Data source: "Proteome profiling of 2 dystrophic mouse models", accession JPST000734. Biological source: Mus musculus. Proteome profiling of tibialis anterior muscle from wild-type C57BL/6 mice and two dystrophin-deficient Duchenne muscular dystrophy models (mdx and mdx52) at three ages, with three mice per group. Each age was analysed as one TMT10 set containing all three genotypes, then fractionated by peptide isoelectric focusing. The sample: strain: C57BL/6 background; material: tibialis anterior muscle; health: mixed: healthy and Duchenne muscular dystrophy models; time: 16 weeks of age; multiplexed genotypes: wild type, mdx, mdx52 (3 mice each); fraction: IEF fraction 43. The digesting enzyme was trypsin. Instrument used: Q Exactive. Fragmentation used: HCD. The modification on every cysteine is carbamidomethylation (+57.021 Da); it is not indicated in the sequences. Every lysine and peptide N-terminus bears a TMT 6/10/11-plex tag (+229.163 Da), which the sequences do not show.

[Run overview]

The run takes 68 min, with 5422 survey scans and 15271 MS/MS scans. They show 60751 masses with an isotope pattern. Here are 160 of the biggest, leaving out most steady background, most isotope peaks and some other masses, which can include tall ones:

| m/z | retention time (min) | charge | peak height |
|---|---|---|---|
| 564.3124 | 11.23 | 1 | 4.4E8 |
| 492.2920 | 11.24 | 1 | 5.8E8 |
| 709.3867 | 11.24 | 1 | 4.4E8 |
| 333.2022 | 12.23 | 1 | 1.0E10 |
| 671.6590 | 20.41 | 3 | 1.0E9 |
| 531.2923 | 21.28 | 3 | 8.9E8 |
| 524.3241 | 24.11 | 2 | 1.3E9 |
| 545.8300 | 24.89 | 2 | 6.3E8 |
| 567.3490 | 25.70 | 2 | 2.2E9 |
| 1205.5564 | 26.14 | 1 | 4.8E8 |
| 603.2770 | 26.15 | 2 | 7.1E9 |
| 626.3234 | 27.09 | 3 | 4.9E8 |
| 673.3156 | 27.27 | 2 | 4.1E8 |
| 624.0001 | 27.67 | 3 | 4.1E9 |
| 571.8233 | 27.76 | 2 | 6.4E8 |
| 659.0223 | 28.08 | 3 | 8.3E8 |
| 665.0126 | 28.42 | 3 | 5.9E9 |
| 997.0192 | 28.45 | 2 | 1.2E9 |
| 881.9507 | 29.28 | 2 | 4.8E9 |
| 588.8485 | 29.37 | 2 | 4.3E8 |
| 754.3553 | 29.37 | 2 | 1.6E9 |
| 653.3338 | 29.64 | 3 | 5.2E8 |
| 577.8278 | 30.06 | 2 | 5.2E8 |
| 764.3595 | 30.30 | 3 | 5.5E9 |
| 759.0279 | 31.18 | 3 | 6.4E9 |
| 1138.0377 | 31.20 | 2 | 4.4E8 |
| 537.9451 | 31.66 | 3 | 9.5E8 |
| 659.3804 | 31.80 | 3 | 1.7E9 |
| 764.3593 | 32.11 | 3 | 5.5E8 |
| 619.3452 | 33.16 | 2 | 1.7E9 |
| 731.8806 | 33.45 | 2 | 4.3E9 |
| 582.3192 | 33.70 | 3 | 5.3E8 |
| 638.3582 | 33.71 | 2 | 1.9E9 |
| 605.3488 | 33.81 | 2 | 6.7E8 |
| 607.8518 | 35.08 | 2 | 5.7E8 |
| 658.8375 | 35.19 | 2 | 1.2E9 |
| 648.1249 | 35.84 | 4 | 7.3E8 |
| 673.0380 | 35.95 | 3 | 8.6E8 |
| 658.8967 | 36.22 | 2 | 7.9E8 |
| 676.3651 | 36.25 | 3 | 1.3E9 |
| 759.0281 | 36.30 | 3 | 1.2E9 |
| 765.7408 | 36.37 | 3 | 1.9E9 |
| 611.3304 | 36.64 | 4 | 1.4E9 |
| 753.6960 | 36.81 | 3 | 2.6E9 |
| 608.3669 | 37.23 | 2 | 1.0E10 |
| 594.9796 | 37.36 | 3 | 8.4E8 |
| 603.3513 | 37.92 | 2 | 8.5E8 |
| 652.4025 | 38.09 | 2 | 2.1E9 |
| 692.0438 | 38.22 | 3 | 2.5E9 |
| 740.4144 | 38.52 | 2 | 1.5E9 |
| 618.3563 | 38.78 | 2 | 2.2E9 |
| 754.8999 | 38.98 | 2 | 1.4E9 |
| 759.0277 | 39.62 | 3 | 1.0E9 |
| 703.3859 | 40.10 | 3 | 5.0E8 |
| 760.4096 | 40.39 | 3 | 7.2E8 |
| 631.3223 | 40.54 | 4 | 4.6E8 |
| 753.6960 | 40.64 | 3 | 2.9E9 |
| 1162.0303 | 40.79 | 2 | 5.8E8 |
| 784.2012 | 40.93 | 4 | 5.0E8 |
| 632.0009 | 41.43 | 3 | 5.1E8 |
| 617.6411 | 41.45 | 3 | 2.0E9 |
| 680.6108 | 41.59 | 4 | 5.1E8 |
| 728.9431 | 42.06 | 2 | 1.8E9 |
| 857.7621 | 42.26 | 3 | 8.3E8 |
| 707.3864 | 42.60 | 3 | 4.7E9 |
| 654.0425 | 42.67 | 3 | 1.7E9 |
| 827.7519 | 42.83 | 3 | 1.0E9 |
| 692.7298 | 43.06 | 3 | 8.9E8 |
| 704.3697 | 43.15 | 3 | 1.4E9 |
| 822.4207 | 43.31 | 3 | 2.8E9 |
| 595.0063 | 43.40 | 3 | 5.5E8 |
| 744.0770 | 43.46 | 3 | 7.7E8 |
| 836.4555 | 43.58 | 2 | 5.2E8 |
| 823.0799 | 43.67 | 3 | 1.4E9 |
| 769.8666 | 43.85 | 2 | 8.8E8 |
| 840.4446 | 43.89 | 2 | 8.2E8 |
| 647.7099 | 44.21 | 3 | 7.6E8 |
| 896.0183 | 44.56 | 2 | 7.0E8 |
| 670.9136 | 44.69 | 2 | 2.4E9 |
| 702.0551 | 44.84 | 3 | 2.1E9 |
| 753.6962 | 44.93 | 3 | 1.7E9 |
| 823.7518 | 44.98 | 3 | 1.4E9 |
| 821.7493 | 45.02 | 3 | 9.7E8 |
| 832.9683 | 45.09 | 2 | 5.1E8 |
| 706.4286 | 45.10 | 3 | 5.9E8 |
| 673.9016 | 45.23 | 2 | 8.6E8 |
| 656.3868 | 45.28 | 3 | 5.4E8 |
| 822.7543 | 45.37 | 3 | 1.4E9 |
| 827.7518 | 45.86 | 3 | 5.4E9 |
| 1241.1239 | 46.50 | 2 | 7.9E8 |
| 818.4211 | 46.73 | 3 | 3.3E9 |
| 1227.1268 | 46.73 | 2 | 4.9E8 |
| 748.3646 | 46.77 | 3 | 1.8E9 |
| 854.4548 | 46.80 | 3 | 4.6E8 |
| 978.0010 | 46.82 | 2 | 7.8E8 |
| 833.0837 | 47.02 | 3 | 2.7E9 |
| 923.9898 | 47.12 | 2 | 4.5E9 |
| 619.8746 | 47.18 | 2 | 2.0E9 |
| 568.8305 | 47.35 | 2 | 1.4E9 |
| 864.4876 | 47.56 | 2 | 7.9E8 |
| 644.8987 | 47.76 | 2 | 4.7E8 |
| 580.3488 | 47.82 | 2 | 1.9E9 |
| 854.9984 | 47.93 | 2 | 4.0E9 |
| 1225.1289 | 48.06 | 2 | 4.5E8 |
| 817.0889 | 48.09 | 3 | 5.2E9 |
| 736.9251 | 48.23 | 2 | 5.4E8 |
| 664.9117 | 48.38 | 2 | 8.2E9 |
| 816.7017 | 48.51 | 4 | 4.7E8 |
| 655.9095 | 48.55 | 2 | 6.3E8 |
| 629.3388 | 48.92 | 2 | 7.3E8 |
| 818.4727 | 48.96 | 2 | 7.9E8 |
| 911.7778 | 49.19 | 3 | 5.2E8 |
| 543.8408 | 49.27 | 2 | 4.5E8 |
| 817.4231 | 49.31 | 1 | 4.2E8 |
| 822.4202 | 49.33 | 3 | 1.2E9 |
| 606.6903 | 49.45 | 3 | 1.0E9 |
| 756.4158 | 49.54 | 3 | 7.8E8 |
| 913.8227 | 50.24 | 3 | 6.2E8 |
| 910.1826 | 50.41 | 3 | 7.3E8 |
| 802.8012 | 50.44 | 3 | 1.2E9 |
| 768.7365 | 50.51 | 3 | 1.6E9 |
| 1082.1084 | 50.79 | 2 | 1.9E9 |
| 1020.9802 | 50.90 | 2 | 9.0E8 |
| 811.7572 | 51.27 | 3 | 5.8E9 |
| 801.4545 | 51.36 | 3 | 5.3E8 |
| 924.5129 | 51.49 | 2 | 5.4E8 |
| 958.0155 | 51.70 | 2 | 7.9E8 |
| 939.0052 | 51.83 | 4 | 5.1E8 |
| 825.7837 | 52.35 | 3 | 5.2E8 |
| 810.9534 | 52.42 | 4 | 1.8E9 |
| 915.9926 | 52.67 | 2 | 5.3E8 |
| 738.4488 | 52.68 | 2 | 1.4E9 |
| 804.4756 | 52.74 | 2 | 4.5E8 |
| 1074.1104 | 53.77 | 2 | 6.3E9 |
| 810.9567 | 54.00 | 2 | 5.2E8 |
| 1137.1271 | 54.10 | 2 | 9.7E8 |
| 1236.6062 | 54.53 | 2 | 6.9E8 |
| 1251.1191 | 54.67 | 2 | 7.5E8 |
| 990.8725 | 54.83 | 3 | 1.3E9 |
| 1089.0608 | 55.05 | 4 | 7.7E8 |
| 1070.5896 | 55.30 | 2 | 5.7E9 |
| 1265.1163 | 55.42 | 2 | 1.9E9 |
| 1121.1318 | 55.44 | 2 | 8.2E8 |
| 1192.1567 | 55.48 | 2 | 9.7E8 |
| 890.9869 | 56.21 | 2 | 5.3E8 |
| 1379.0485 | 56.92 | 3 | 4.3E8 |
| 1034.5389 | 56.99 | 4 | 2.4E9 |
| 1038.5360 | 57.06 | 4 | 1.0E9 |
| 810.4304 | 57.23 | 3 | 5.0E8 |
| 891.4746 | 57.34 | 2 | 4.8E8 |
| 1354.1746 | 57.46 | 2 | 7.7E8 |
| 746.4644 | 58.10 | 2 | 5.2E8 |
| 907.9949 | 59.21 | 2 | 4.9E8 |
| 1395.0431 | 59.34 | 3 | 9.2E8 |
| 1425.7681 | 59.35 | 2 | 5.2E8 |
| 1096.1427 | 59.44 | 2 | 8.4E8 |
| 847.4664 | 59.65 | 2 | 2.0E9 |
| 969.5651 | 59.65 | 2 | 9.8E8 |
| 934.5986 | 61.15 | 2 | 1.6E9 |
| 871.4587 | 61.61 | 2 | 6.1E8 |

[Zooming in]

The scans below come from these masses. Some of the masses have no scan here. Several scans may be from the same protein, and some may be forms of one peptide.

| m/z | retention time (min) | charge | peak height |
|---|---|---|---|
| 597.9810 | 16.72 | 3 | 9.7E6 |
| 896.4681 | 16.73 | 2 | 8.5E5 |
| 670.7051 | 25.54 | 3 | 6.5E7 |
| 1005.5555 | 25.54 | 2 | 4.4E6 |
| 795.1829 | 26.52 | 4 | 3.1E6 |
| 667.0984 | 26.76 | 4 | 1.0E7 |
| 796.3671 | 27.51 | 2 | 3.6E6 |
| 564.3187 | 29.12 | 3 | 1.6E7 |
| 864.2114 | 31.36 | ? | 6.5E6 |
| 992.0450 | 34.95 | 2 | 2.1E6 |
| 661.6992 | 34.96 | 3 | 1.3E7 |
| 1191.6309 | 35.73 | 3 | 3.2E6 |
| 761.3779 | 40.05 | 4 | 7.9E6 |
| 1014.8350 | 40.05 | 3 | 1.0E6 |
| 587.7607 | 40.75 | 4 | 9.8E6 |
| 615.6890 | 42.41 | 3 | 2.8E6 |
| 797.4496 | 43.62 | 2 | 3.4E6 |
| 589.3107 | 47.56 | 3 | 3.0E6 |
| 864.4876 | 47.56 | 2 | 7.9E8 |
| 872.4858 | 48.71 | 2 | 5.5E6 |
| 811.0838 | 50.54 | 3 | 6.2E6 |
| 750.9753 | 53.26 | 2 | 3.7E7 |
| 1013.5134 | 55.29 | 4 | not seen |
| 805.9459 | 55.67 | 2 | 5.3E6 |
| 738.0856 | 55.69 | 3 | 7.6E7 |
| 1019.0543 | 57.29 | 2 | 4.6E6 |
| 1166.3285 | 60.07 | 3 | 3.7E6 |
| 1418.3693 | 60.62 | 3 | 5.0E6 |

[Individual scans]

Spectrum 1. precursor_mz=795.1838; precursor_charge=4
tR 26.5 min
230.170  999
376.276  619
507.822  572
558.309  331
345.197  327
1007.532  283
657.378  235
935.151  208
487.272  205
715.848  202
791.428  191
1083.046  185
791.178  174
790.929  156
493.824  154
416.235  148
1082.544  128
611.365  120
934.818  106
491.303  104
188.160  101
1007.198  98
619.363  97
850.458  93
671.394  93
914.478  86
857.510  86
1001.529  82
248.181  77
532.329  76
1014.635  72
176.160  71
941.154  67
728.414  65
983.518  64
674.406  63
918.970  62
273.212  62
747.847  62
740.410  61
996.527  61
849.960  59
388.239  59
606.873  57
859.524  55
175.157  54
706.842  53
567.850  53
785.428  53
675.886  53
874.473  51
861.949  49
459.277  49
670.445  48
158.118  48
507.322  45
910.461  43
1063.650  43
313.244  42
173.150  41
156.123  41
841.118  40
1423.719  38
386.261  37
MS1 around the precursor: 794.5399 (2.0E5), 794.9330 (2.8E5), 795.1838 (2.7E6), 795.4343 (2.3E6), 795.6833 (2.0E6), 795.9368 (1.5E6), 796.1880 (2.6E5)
Best match: DAAAVKPTENNEEESASKQDK [very strong]
Protein: Eukaryotic translation initiation factor 5B (Eif5b, Q05D44)
Marked peaks: whole tag 230.170, b1 345.197, y1 376.276, a2 388.239, b2 416.235, a3 459.277, b3 487.272, y2 491.303, b6 2+ 507.822, y5 2+ 532.329, b4 558.309, y6 2+ 567.850, b8 2+ 606.873, y7 2+ 611.365, y3 619.363, b5 657.378, b9 2+ 671.394, y8 2+ 675.886, b10 2+ 728.414, y9 2+ 740.410, p-NH3 4+ 790.929, p-NH3 4+ 13C 791.178, p-NH3 4+ 13C2 791.428, y16 3+ 841.118, b12 2+ 849.960, b12 2+ 13C 850.458, y11 2+ 861.949, y12-NH3 2+ 910.461, b13 2+ 914.478, y12 2+ 918.970, b20 3+ 934.818, b20 3+ 13C 935.151, b6 1014.635, y5 1063.650, y15 2+ 1082.544, y15 2+ 13C 1083.046

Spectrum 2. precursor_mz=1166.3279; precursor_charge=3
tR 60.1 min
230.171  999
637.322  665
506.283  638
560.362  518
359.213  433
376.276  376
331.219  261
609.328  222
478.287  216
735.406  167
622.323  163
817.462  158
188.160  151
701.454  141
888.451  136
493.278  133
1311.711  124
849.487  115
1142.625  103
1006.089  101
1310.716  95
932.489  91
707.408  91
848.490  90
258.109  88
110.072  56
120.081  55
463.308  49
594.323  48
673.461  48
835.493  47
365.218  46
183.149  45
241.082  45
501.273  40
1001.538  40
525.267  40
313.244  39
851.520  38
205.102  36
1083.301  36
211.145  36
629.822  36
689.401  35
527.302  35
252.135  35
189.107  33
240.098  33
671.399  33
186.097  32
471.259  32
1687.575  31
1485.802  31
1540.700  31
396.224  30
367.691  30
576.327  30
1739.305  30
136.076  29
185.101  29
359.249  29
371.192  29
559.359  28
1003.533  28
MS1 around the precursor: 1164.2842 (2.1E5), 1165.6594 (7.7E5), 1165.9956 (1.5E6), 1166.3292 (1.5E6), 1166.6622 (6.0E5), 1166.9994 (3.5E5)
Best match: EFMPPGLQELIPFVKPAPIDQEPSK selected as M+2 [very strong]
Protein: Serine--tRNA ligase, cytoplasmic (Sars1, P26638)
Marked peaks: imm F 120.081, internal IP-CO 183.149, internal IP 211.145, whole tag 230.171, internal QE-H2O 240.098, internal PPG 252.135, internal QE 258.109, a1 331.219, b1 359.213, y1-NH3 359.249, internal PPGL 365.218, internal LQE 371.192, y1 376.276, internal PGLQ 396.224, y2 463.308, a2 478.287, internal PPGLQ 493.278, b2 506.283, internal PGLQE 525.267, y3 560.362, a3 609.328, internal PPGLQE 622.323, b3 637.322, y4-H2O 671.399, y4 689.401, internal PFVK 701.454, y5 817.462, b6 888.451, y6 932.489, b7 1001.538, y14 2+ 1006.089, y8 1142.625, y10 1310.716, y10 13C 1311.711

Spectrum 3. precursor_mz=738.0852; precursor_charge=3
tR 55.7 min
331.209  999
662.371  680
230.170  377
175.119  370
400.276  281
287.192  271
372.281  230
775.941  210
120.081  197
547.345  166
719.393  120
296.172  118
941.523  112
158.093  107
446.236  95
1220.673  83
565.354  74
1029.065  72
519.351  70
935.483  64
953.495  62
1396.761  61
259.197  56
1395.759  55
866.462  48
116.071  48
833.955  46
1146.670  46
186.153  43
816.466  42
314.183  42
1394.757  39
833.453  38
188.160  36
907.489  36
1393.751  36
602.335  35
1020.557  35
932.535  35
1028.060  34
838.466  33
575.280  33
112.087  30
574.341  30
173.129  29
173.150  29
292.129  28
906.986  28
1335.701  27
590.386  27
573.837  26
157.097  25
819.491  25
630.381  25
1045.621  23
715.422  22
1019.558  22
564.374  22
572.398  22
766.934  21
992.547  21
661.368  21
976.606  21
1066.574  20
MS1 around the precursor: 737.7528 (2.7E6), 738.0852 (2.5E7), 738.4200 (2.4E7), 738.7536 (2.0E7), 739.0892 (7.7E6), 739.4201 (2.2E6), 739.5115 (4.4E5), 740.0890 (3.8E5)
Best match: GIFN(+0.98)GFSITLKEDGVR [very strong]
Protein: Solute carrier family 25 member 3 (Slc25a3, Q8VEM8)
Marked peaks: imm R-NH3 112.087, imm F 120.081, internal GV 157.097, y1-NH3 158.093, y1 175.119, whole tag 230.170, a1 259.197, b1 287.192, internal GFS 292.129, y3-NH3 314.183, y3 331.209, a2 372.281, b2 400.276, y4 446.236, a3 519.351, b3 547.345, internal TLK 572.398, y8 2+ 573.837, y8 2+ 13C 574.341, y5 575.280, internal KED 602.335, y9 2+ 630.381, b4 662.371, internal LKED 715.422, b5 719.393, y12-H2O 2+ 766.934, y12 2+ 775.941, b11 2+ 819.491, y13 2+ 833.453, y13 2+ 13C 833.955, a6 838.466, b6 866.462, y14 2+ 906.986, y14 2+ 13C 907.489, y6 932.535, b7-H2O 935.483, b13 2+ 941.523, b7 953.495, y7 1045.621, b8 1066.574, y8 1146.670

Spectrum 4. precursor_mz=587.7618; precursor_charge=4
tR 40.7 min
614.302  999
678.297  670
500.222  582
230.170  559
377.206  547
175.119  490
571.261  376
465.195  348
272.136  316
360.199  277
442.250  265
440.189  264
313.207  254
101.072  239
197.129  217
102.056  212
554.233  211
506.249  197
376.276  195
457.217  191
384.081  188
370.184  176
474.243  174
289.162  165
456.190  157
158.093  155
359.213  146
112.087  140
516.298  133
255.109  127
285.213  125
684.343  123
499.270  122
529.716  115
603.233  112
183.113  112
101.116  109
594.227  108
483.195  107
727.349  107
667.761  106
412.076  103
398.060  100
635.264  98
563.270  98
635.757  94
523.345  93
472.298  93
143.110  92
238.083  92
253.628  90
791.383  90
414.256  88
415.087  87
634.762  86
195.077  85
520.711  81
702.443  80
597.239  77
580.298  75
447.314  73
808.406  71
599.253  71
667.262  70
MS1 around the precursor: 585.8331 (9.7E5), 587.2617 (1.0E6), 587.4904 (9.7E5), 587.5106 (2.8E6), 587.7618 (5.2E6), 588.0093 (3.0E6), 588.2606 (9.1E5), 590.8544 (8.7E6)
Best match: not identified

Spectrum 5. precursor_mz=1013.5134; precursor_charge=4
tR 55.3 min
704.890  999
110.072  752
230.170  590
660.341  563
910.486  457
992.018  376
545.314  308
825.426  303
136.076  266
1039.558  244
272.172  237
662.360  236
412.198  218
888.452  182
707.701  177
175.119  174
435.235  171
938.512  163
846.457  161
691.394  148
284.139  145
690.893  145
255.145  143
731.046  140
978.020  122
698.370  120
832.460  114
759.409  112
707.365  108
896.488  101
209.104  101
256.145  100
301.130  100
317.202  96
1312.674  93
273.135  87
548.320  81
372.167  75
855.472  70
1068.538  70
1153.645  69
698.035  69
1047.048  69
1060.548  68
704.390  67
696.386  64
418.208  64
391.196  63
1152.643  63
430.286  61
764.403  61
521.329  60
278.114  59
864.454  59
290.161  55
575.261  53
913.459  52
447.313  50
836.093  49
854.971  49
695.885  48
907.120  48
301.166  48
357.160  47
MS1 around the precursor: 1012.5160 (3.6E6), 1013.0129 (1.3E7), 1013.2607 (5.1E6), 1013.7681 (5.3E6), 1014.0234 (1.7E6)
Best match: SLDDVEYKPWQYHAVTDTECLTLYNIYPR selected as M+3 [very strong]
Protein: Laminin subunit alpha-2 (Lama2, Q60675)
Marked peaks: imm H 110.072, imm Y 136.076, y1 175.119, internal HA 209.104, whole tag 230.170, y2-NH3 255.145, internal PW-CO 256.145, y2 272.172, internal YH-CO 273.135, internal YN 278.114, internal PW 284.139, internal YH 301.130, b1 317.202, internal YHA 372.167, internal LYN 391.196, internal PWQ 412.198, y3-NH3 418.208, b2 430.286, y3 435.235, internal YK 521.329, b3 545.314, y4 548.320, internal PWQY 575.261, b4 660.341, y5 662.360, b8-H2O 2+ 695.885, b8-H2O 2+ 13C 696.386, b8 2+ 704.890, b13 3+ 707.365, b13 3+ 13C 707.701, b14 3+ 731.046, b5 759.409, y6 825.426, b17 3+ 836.093, b10 2+ 846.457, b6 888.452, b11 2+ 910.486, y7 938.512, b12 2+ 992.018, y8 1039.558, b13 2+ 1060.548, y9 1152.643, y9 13C 1153.645, y10 1312.674

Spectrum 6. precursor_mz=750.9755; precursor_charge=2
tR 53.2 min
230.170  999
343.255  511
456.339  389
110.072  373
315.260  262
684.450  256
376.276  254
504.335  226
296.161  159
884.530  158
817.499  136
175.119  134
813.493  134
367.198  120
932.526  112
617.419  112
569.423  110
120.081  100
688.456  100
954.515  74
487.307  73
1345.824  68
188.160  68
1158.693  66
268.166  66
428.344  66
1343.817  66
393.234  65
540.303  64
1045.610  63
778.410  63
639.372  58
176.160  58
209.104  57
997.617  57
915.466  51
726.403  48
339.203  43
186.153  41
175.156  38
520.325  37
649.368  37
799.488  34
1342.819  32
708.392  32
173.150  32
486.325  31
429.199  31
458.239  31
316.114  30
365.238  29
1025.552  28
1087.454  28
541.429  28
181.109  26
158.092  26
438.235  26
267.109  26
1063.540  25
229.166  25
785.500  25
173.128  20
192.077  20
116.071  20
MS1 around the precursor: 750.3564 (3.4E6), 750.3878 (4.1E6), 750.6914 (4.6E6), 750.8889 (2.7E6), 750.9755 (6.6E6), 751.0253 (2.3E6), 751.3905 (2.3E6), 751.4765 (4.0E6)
Best match: LLIDEAIQK [very strong]
Protein: Serine--tRNA ligase, cytoplasmic (Sars1, P26638)
Marked peaks: whole tag 230.170, a1 315.260, internal DEA 316.114, b1 343.255, y1 376.276, a2 428.344, internal IDEA 429.199, b2 456.339, y2-H2O 486.325, y2-NH3 487.307, y2 504.335, a3 541.429, b3 569.423, y3 617.419, b4 684.450, y4 688.456, a5 785.500, y5-H2O 799.488, b5 813.493, y5 817.499, b6 884.530, y6 932.526, b7 997.617, y7 1045.610, y8 1158.693

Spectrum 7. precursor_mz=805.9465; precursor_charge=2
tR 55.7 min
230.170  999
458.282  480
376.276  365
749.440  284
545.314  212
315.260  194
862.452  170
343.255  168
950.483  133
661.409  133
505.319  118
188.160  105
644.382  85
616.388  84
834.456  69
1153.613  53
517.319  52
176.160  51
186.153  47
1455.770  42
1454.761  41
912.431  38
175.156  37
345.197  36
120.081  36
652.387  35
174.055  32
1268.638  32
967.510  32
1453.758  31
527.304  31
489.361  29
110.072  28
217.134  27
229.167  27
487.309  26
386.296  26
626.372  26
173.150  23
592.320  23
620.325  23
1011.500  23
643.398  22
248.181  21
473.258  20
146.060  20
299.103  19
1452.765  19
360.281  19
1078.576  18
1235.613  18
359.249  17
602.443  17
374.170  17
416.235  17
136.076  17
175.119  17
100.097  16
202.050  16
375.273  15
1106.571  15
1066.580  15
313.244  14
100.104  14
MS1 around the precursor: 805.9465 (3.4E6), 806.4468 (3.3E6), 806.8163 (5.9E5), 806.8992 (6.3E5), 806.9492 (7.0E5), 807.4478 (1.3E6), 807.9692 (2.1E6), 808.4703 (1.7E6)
Best match: IDSVW(+31.99)PFEK [strong]
Protein: Synaptic vesicle membrane protein VAT-1 homolog (Vat1, Q62465)
Marked peaks: imm F 120.081, whole tag 230.170, a1 315.260, b1 343.255, y1-NH3 359.249, internal PFE 374.170, y1 376.276, b2 458.282, y2-H2O 487.309, y2 505.319, a3 517.319, b3-H2O 527.304, b3 545.314, a4 616.388, b4-H2O 626.372, b4 644.382, y3 652.387, y4 749.440, a5 834.456, b5 862.452, y5-NH3 950.483, y5 967.510, y6 1066.580, a7 1078.576, b7 1106.571, y7 1153.613, b8 1235.613, y8 1268.638

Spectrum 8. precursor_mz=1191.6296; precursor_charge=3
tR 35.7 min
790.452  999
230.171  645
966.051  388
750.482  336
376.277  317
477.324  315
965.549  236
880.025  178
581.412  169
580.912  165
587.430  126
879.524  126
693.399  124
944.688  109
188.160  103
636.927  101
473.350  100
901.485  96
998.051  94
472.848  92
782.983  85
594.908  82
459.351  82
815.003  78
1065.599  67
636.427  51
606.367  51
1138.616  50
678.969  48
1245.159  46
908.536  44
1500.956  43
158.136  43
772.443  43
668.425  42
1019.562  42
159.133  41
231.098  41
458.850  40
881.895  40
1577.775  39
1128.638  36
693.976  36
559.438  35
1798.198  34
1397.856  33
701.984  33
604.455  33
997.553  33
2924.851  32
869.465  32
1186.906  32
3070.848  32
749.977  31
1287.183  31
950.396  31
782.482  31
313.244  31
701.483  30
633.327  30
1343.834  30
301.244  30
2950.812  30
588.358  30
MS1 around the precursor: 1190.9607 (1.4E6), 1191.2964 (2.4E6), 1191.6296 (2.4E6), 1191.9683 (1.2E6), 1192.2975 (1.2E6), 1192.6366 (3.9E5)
Best match: KKPFM(+15.99)LDEEGDAQTEETQPSETK selected as M+2 [very strong]
Protein: Eukaryotic translation initiation factor 2 subunit 2 (Eif2s2, Q99L45)
Marked peaks: whole tag 230.171, y1 376.277, b2 2+ 472.848, b2 2+ 13C 473.350, y2 477.324, a1 559.438, b1 587.430, y3-H2O 588.358, b4 2+ 594.908, y3 606.367, b5 2+ 668.425, y4 693.399, y5-H2O 772.443, b7 2+ 782.482, b7 2+ 13C 782.983, y5 790.452, y6-NH3 901.485, b2 944.688, b11 2+ 997.553, b11 2+ 13C 998.051, y7 1019.562, b14-H2O 2+ 1138.616, y12 1577.775

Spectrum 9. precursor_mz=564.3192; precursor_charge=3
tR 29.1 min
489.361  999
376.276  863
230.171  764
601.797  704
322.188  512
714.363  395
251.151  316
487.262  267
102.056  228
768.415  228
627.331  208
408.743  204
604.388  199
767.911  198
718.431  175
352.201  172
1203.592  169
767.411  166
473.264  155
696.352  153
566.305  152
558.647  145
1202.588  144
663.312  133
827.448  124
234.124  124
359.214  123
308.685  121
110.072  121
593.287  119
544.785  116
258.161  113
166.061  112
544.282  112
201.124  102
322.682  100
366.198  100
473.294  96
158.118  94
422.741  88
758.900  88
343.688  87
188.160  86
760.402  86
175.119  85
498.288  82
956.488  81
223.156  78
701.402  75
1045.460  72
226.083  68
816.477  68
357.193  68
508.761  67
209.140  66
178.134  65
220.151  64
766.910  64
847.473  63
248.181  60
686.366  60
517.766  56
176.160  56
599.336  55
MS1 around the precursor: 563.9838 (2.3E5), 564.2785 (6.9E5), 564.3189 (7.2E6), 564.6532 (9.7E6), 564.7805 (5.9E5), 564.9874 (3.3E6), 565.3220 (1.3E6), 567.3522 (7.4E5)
Best match: ERESLENDLK [very strong]
Protein: Programmed cell death 6-interacting protein (Pdcd6ip, Q9WU78)
Marked peaks: imm E 102.056, internal SL 201.124, whole tag 230.171, b2 2+ 258.161, b3 2+ 322.682, b4-H2O 2+ 357.193, b1 359.214, b4 2+ 366.198, y1 376.276, b5 2+ 422.741, b6 2+ 487.262, y2 489.361, b2-NH3 498.288, b7 2+ 544.282, b7 2+ 13C 544.785, p-NH3 3+ 558.647, b8-NH3 2+ 593.287, b8 2+ 601.797, y3 604.388, b3-NH3 627.331, y4-NH3 701.402, b4-NH3 714.363, y4 718.431, b5-NH3 827.448, y5 847.473, b6-NH3 956.488, b8 1202.588, b8 13C 1203.592

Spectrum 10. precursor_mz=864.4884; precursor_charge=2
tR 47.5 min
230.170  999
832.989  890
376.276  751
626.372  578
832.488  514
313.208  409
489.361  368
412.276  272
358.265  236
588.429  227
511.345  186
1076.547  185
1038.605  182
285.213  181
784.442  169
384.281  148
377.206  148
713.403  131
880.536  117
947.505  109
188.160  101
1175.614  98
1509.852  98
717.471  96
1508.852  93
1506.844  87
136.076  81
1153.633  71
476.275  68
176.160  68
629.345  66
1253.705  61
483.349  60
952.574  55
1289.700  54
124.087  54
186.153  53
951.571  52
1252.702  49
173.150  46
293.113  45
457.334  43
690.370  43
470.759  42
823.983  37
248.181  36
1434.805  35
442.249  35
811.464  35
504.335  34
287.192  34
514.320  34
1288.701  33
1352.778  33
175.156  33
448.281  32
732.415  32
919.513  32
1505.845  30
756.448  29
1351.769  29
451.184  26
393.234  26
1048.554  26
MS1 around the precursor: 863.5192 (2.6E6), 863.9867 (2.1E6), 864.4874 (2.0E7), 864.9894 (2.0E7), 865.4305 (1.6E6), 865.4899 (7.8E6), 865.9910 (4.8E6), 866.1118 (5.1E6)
Best match: M(+15.99)VVDSAYEVIK [very strong]
Protein: L-lactate dehydrogenase B chain (Ldhb, P16125)
Marked peaks: imm Y 136.076, whole tag 230.170, y1-H2O 358.265, y1 376.276, b1 377.206, b2-CH4SO 412.276, a2 448.281, internal SAYE 451.184, b2 476.275, y2 489.361, b3-CH4SO 511.345, y3 588.429, b4-CH4SO 626.372, b4 690.370, b5-CH4SO 713.403, y4 717.471, b6-CH4SO 784.442, p-CH4SO 2+ 832.488, p-CH4SO 2+ 13C 832.989, y5 880.536, b7-CH4SO 947.505, y6 951.571, y6 13C 952.574, y7 1038.605, b8-CH4SO 1076.547, y8 1153.633, b9-CH4SO 1175.614, y9 1252.702, y9 13C 1253.705, b10-CH4SO 1288.701, y10 1351.769, y10 13C 1352.778

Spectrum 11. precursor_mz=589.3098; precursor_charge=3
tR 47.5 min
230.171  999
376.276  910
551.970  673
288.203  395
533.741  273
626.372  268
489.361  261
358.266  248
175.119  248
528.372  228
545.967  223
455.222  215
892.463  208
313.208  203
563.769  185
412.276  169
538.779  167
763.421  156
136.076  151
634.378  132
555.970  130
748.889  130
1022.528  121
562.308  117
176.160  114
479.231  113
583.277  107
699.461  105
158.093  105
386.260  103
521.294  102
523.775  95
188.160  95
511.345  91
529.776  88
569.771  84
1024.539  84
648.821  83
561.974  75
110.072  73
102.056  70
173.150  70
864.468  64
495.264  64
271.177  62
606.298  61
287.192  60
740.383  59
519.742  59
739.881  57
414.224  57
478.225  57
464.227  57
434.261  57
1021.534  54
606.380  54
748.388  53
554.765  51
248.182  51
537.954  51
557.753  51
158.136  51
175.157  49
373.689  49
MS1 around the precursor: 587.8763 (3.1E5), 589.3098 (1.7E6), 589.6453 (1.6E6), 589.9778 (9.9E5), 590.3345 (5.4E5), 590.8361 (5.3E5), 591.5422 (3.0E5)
Best match: unknown

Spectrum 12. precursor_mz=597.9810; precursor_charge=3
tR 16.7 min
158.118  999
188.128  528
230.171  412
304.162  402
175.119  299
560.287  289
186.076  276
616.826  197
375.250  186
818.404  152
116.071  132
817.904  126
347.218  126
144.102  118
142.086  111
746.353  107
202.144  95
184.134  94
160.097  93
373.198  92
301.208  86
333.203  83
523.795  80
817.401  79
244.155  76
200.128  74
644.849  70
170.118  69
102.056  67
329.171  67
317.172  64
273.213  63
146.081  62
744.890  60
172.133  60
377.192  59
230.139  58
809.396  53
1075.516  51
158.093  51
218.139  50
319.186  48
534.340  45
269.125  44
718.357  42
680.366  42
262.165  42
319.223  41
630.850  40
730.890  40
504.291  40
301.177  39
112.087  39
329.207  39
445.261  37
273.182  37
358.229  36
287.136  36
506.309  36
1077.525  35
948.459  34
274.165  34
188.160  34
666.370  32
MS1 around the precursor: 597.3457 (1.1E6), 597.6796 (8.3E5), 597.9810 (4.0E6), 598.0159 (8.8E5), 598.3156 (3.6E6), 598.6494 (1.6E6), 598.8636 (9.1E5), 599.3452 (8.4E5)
Best match: AGSDGEANKAEER [very strong]
Protein: Alpha-protein kinase 3 (Alpk3, Q924C5)
Marked peaks: imm E 102.056, imm R-NH3 112.087, y1-NH3 158.093, y1 175.119, whole tag 230.171, a1 273.213, y2-NH3 287.136, b1 301.208, y2 304.162, b2 358.229, b3 445.261, y7 2+ 523.795, b4 560.287, y9 2+ 616.826, b9 2+ 644.849, b10 2+ 680.366, a6 718.357, b11 2+ 744.890, b6 746.353

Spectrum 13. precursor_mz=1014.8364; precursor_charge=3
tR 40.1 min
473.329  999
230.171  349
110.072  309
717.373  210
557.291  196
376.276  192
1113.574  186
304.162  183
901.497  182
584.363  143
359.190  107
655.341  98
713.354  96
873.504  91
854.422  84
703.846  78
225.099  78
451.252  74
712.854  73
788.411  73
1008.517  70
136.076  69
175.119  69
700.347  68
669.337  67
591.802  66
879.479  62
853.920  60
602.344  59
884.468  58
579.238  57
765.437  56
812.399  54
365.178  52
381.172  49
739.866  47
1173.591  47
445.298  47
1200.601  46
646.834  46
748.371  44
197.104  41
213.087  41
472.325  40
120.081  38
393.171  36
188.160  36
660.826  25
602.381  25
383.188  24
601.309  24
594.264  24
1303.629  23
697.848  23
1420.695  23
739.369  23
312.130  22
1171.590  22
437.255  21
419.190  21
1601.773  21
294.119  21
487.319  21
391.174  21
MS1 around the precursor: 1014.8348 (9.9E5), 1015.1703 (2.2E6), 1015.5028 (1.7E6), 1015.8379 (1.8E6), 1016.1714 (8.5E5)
Best match: TRDDALPDSHSAQTFYENYEPK [very strong]
Protein: Phosphorylase b kinase gamma catalytic chain, skeletal muscle/heart isoform (Phkg1, P07934)
Marked peaks: imm H 110.072, imm F 120.081, imm Y 136.076, internal SH-CO 197.104, internal PD 213.087, internal SH 225.099, whole tag 230.171, internal SHS-H2O 294.119, internal SHS 312.130, b4 2+ 359.190, y1 376.276, b6 2+ 451.252, y2 473.329, b2 487.319, b8 2+ 557.291, y3-H2O 584.363, b9-H2O 2+ 591.802, b3 602.344, b10-NH3 2+ 660.826, b10 2+ 669.337, b4-NH3 700.347, b11-H2O 2+ 703.846, b11 2+ 712.854, b11 2+ 13C 713.354, b4 717.373, b12-H2O 2+ 739.369, b12 2+ 748.371, y4 765.437, b5 788.411, b13 2+ 812.399, b14-H2O 2+ 853.920, b14-H2O 2+ 13C 854.422, a6 873.504, y5 879.479, b6-NH3 884.468, b6 901.497, y6 1008.517, b8 1113.574, y7 1171.590, b9 1200.601, y11-NH3 1601.773

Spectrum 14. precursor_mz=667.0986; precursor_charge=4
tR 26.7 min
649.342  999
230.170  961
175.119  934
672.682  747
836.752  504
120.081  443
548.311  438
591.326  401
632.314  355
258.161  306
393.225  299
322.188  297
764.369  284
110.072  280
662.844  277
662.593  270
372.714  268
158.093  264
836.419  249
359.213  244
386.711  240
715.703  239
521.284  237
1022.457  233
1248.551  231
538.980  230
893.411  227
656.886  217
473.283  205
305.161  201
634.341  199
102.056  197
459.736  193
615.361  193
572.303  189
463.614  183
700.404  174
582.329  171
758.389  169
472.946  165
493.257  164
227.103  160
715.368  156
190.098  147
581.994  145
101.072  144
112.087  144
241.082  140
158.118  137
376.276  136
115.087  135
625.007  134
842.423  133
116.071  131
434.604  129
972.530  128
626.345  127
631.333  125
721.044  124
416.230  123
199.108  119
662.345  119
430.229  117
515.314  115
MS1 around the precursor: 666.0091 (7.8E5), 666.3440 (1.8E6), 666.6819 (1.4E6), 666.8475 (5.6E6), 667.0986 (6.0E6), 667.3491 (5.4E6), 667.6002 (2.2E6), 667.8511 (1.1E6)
Best match: ERQESLKSPEEEDQQAFR selected as M+1 [very strong]
Protein: Nestin (Nes, Q6P5H2)
Marked peaks: imm Q 101.072, imm E 102.056, imm R-NH3 112.087, imm F 120.081, y1-NH3 158.093, y1 175.119, internal PE-CO 199.108, internal PE 227.103, whole tag 230.170, b2 2+ 258.161, y2-NH3 305.161, y2 322.188, b1 359.213, b4 2+ 386.711, y3 393.225, b5 2+ 430.229, b8 3+ 472.946, b8 3+ 13C 473.283, b2 515.314, y4 521.284, b10 3+ 548.311, b11 3+ 591.326, b3-NH3 626.345, y5-NH3 632.314, b12 3+ 634.341, y5 649.342, b7-NH3 2+ 656.886, p-H2O 4+ 662.345, p-NH3 4+ 662.593, p-NH3 4+ 13C 662.844, b13 3+ 672.682, b8-NH3 2+ 700.404, b14 3+ 715.368, b14 3+ 13C 715.703, y6 764.369, b5-NH3 842.423, y7 893.411, b6 972.530, y8 1022.457, y10 1248.551

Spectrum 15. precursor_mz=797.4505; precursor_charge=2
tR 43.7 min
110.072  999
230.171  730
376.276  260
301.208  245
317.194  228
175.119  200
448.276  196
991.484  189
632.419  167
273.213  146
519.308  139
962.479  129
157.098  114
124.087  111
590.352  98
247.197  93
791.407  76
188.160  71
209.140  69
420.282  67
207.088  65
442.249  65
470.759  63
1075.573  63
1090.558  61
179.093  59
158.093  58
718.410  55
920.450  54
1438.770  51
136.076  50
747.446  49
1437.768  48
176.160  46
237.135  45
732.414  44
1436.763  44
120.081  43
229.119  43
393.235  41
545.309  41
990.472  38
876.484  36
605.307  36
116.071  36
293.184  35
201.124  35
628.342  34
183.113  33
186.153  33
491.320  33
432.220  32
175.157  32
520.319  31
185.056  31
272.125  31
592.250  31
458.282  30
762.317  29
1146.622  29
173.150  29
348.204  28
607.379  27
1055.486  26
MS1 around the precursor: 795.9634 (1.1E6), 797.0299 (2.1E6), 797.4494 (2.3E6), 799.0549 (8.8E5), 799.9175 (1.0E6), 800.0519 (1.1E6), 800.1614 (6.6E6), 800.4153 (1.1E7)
Best match: AFAAQEDLE(+14.02)K [strong]
Protein: Radixin (Rdx, P26043)
Marked peaks: imm F 120.081, whole tag 230.171, a1 273.213, b1 301.208, y1 376.276, a2 420.282, b2 448.276, a3 491.320, b3 519.308, b4 590.352, y3 632.419, b5 718.410, y4 747.446, y5 876.484, b7 962.479, b8 1075.573, y8 1146.622

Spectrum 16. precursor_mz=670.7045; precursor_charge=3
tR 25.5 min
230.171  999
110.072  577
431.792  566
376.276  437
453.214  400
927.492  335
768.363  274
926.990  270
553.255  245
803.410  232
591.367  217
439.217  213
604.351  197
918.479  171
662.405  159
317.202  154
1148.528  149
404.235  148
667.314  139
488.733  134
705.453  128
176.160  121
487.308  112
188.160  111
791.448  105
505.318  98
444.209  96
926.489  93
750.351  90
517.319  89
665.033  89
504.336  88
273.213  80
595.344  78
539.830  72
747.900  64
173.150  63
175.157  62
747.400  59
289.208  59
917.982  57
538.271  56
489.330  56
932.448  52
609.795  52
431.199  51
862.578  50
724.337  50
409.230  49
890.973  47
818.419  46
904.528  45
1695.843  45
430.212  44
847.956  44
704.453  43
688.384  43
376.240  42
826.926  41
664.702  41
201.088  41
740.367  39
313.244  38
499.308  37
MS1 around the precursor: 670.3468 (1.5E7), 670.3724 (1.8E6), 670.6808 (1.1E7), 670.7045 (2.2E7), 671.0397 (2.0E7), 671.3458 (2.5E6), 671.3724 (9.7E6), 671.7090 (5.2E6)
Best match: SSLGNDETDKEK [very strong]
Protein: Protein cordon-bleu (Cobl, Q5NBX1)
Marked peaks: whole tag 230.171, a1 289.208, b1 317.202, a2 376.240, y1 376.276, b2 404.235, y3 2+ 431.792, y2-H2O 487.308, b3-H2O 499.308, y2 505.318, b3 517.319, y5 2+ 539.830, y6-H2O 2+ 595.344, y6 2+ 604.351, p-H2O 3+ 664.702, p-NH3 3+ 665.033, b5 688.384, y9 2+ 747.400, y9 2+ 13C 747.900, b6 803.410, y3 862.578, b7 932.448, b9 1148.528

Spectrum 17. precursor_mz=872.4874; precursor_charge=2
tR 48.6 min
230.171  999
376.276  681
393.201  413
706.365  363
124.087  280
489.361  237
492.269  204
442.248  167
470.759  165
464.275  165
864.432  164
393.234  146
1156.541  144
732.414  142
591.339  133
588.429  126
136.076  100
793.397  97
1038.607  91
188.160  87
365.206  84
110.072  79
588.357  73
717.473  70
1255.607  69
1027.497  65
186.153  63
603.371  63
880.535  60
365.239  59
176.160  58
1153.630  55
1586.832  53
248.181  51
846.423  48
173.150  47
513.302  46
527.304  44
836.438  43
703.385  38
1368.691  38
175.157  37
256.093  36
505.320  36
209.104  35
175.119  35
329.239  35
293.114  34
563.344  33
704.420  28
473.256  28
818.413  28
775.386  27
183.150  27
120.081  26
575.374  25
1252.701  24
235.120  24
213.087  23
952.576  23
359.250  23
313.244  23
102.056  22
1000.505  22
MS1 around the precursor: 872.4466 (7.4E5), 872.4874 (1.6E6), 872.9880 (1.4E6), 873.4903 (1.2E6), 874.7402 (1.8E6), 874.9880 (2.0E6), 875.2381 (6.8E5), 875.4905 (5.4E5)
Relative to scan 10, the neutral mass is about 16.00 Da heavier. The peaks in common include scan 10's y1, y2, y3, y4, y5, y7, y8 and y9. Shifted by that mass: that scan's b1 to 393.201, b2 to 492.269, b4 to 706.365.
Best match: M(+31.99)VVDSAYEVIK [strong]
Protein: L-lactate dehydrogenase B chain (Ldhb, P16125)
Marked peaks: imm E 102.056, imm Y 136.076, whole tag 230.171, internal YE 293.114, y1-NH3 359.250, a1 365.206, y1 376.276, b1 393.201, a2 464.275, y2 489.361, b2 492.269, a3 563.344, y3 588.429, b3 591.339, b4 706.365, y4 717.473, b5-H2O 775.386, b5 793.397, a6 836.438, b6-H2O 846.423, b6 864.432, y5 880.535, b7 1027.497, y7 1038.607, y8 1153.630, b8 1156.541, y9 1252.701, b9 1255.607, b10 1368.691

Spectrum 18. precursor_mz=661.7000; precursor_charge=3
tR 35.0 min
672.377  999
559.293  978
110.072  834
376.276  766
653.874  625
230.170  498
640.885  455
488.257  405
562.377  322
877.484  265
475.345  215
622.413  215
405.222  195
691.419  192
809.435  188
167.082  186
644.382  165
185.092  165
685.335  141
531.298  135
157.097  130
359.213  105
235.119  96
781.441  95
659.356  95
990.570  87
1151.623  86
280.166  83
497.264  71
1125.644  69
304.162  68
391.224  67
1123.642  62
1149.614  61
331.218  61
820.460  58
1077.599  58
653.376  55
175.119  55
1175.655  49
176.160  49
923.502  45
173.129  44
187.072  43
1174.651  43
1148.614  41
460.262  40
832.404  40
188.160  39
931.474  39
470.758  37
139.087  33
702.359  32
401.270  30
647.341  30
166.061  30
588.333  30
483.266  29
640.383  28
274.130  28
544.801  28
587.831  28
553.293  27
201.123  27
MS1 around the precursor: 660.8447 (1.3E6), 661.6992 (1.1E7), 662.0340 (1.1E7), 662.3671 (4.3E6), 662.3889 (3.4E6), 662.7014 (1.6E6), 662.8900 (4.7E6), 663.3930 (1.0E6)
Best match: EEAIHPSLGEESVK [very strong]
Protein: Nestin (Nes, Q6P5H2)
Marked peaks: imm H 110.072, internal PS-CO 157.097, internal PS-H2O 167.082, internal SL-CO 173.129, internal PS 185.092, internal GE 187.072, internal SL 201.123, whole tag 230.170, internal HP 235.119, a1 331.218, b1 359.213, y1 376.276, b5 2+ 405.222, a2 460.262, y2 475.345, b2 488.257, b7 2+ 497.264, a3 531.298, b8-H2O 2+ 544.801, b3 559.293, y3 562.377, y9 2+ 587.831, y9 2+ 13C 588.333, a4 644.382, b4 672.377, y4 691.419, b11-H2O 2+ 702.359, a5 781.441, b5 809.435, y5 820.460, y6 877.484, y7 990.570, y8 1077.599, y9 1174.651, y9 13C 1175.655

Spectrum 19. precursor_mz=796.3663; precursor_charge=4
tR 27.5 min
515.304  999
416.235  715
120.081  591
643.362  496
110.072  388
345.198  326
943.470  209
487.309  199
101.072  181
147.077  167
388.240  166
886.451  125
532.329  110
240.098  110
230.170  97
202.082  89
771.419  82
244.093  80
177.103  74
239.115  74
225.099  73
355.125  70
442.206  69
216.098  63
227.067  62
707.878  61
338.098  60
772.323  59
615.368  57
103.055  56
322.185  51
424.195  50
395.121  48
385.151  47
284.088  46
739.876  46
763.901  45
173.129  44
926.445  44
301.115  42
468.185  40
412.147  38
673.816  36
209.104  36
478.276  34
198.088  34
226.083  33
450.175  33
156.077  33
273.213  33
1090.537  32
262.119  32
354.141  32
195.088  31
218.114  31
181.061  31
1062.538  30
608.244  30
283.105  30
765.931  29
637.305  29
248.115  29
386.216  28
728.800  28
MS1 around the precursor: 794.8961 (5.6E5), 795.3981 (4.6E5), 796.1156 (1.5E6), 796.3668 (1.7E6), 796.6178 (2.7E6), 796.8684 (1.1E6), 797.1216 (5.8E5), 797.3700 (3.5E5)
Best match: DAVQQDGFNSLNTAHTTENHGTGN(+0.98)HSAQ selected as M+1 [strong]
Protein: Serine/threonine-protein phosphatase 2B catalytic subunit beta isoform (Ppp3cb, P48453)
Marked peaks: imm Q 101.072, imm H 110.072, imm F 120.081, y1 147.077, internal HG 195.088, internal NT-H2O 198.088, internal NS 202.082, internal AH 209.104, internal NT 216.098, y2 218.114, internal HS 225.099, whole tag 230.170, internal HT 239.115, internal QD 244.093, internal FN 262.119, internal QDG 301.115, b1 345.198, a2 388.240, b2 416.235, y4-H2O 424.195, y4 442.206, a3 487.309, b3 515.304, a4 615.368, b4 643.362, b5 771.419, y8 772.323, b6 886.451, b7-NH3 926.445, b7 943.470, a8 1062.538, b8 1090.537

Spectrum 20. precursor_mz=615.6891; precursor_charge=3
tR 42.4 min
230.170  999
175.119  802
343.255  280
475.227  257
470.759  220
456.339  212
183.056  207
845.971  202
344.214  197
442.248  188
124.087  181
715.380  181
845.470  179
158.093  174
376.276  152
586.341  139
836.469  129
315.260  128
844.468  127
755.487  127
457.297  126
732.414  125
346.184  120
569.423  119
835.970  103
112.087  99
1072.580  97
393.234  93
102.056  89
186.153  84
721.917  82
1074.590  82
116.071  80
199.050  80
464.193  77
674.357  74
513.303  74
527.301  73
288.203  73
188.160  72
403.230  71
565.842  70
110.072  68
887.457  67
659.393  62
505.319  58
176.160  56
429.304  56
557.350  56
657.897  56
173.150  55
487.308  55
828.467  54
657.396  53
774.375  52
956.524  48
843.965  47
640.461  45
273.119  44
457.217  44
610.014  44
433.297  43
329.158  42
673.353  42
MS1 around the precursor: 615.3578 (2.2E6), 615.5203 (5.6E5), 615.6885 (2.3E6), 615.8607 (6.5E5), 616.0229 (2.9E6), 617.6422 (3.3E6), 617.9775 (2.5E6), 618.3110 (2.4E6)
Best match: NLEELQKEIDR [very strong]
Protein: Laminin subunit alpha-2 (Lama2, Q60675)
Marked peaks: imm E 102.056, imm R-NH3 112.087, y1-NH3 158.093, y1 175.119, whole tag 230.170, y2-NH3 273.119, b1 344.214, y3 403.230, a2 429.304, b2 457.297, y7 2+ 565.842, b3 586.341, p-NH3 3+ 610.014, b7 2+ 657.396, b7 2+ 13C 657.897, b4 715.380, b8 2+ 721.917, b5 828.467, b10 2+ 835.970, b10 2+ 13C 836.469, b6 956.524
Further peaks fit a co-eluting peptide: LLLADENGR [z=2] - y3 346.184, b2 456.339, y4 475.227, b3 569.423, b4 640.461, b5 755.487, y7 774.375, y8 887.457

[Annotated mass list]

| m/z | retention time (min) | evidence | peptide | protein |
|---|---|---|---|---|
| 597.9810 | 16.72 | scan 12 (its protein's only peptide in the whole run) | AGSDGEANKAEER | Alpk3 (rests on one peptide) |
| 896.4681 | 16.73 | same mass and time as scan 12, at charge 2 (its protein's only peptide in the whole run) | AGSDGEANKAEER | Alpk3 (rests on one peptide) |
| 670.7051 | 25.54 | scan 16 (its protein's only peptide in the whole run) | SSLGNDETDKEK | Cobl (rests on one peptide) |
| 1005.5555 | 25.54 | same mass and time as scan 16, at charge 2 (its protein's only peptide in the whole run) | SSLGNDETDKEK | Cobl (rests on one peptide) |
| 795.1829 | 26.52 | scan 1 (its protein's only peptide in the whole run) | DAAAVKPTENNEEESASKQDK | Eif5b (rests on one peptide) |
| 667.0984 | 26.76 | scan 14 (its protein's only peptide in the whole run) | ERQESLKSPEEEDQQAFR selected as M+1 | Nes (rests on one peptide) |
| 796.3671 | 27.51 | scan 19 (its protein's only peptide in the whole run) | DAVQQDGFNSLNTAHTTENHGTGN(+0.98)HSAQ selected as M+1 | Ppp3cb (rests on one peptide) |
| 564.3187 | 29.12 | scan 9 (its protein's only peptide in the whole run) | ERESLENDLK | Pdcd6ip (rests on one peptide) |
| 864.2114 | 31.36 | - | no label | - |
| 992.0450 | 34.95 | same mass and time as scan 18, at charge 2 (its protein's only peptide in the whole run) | EEAIHPSLGEESVK | Nes (rests on one peptide) |
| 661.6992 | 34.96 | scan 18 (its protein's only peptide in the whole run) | EEAIHPSLGEESVK | Nes (rests on one peptide) |
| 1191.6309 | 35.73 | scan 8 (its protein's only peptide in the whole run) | KKPFM(+15.99)LDEEGDAQTEETQPSETK selected as M+2 | Eif2s2 (rests on one peptide) |
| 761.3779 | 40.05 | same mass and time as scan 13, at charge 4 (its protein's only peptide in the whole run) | TRDDALPDSHSAQTFYENYEPK | Phkg1 (rests on one peptide) |
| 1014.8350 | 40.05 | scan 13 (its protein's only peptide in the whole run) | TRDDALPDSHSAQTFYENYEPK | Phkg1 (rests on one peptide) |
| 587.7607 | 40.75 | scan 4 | no label | - |
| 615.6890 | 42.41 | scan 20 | NLEELQKEIDR | Lama2 |
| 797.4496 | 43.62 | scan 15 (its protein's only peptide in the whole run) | AFAAQEDLE(+14.02)K | Rdx (rests on one peptide) |
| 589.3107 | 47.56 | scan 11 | no label | - |
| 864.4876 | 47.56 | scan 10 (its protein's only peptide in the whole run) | M(+15.99)VVDSAYEVIK | Ldhb (rests on one peptide) |
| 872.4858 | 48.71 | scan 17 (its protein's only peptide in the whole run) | M(+31.99)VVDSAYEVIK | Ldhb (rests on one peptide) |
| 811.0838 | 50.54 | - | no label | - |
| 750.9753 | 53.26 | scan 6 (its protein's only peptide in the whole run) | LLIDEAIQK | Sars1 (rests on one peptide) |
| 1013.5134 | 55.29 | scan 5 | SLDDVEYKPWQYHAVTDTECLTLYNIYPR selected as M+3 | Lama2 |
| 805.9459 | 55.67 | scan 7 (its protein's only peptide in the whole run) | IDSVW(+31.99)PFEK | Vat1 (rests on one peptide) |
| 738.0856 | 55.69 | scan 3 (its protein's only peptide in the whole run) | GIFN(+0.98)GFSITLKEDGVR | Slc25a3 (rests on one peptide) |
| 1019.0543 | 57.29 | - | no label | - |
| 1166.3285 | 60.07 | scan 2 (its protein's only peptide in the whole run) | EFMPPGLQELIPFVKPAPIDQEPSK selected as M+2 | Sars1 (rests on one peptide) |
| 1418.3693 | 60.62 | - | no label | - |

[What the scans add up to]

- Scans 2 and 6: 2 peptides of Serine--tRNA ligase, cytoplasmic (Sars1, P26638). These scans cover residues 108-116 and 458-482 of its 512 residues.
- Scans 5 and 20: 2 peptides of Laminin subunit alpha-2 (Lama2, Q60675). These scans cover residues 153-181 and 1709-1719 of its 3118 residues.
- Scans 14 and 18: 2 peptides of Nestin (Nes, Q6P5H2). These scans cover residues 724-741 and 1374-1387 of its 1864 residues.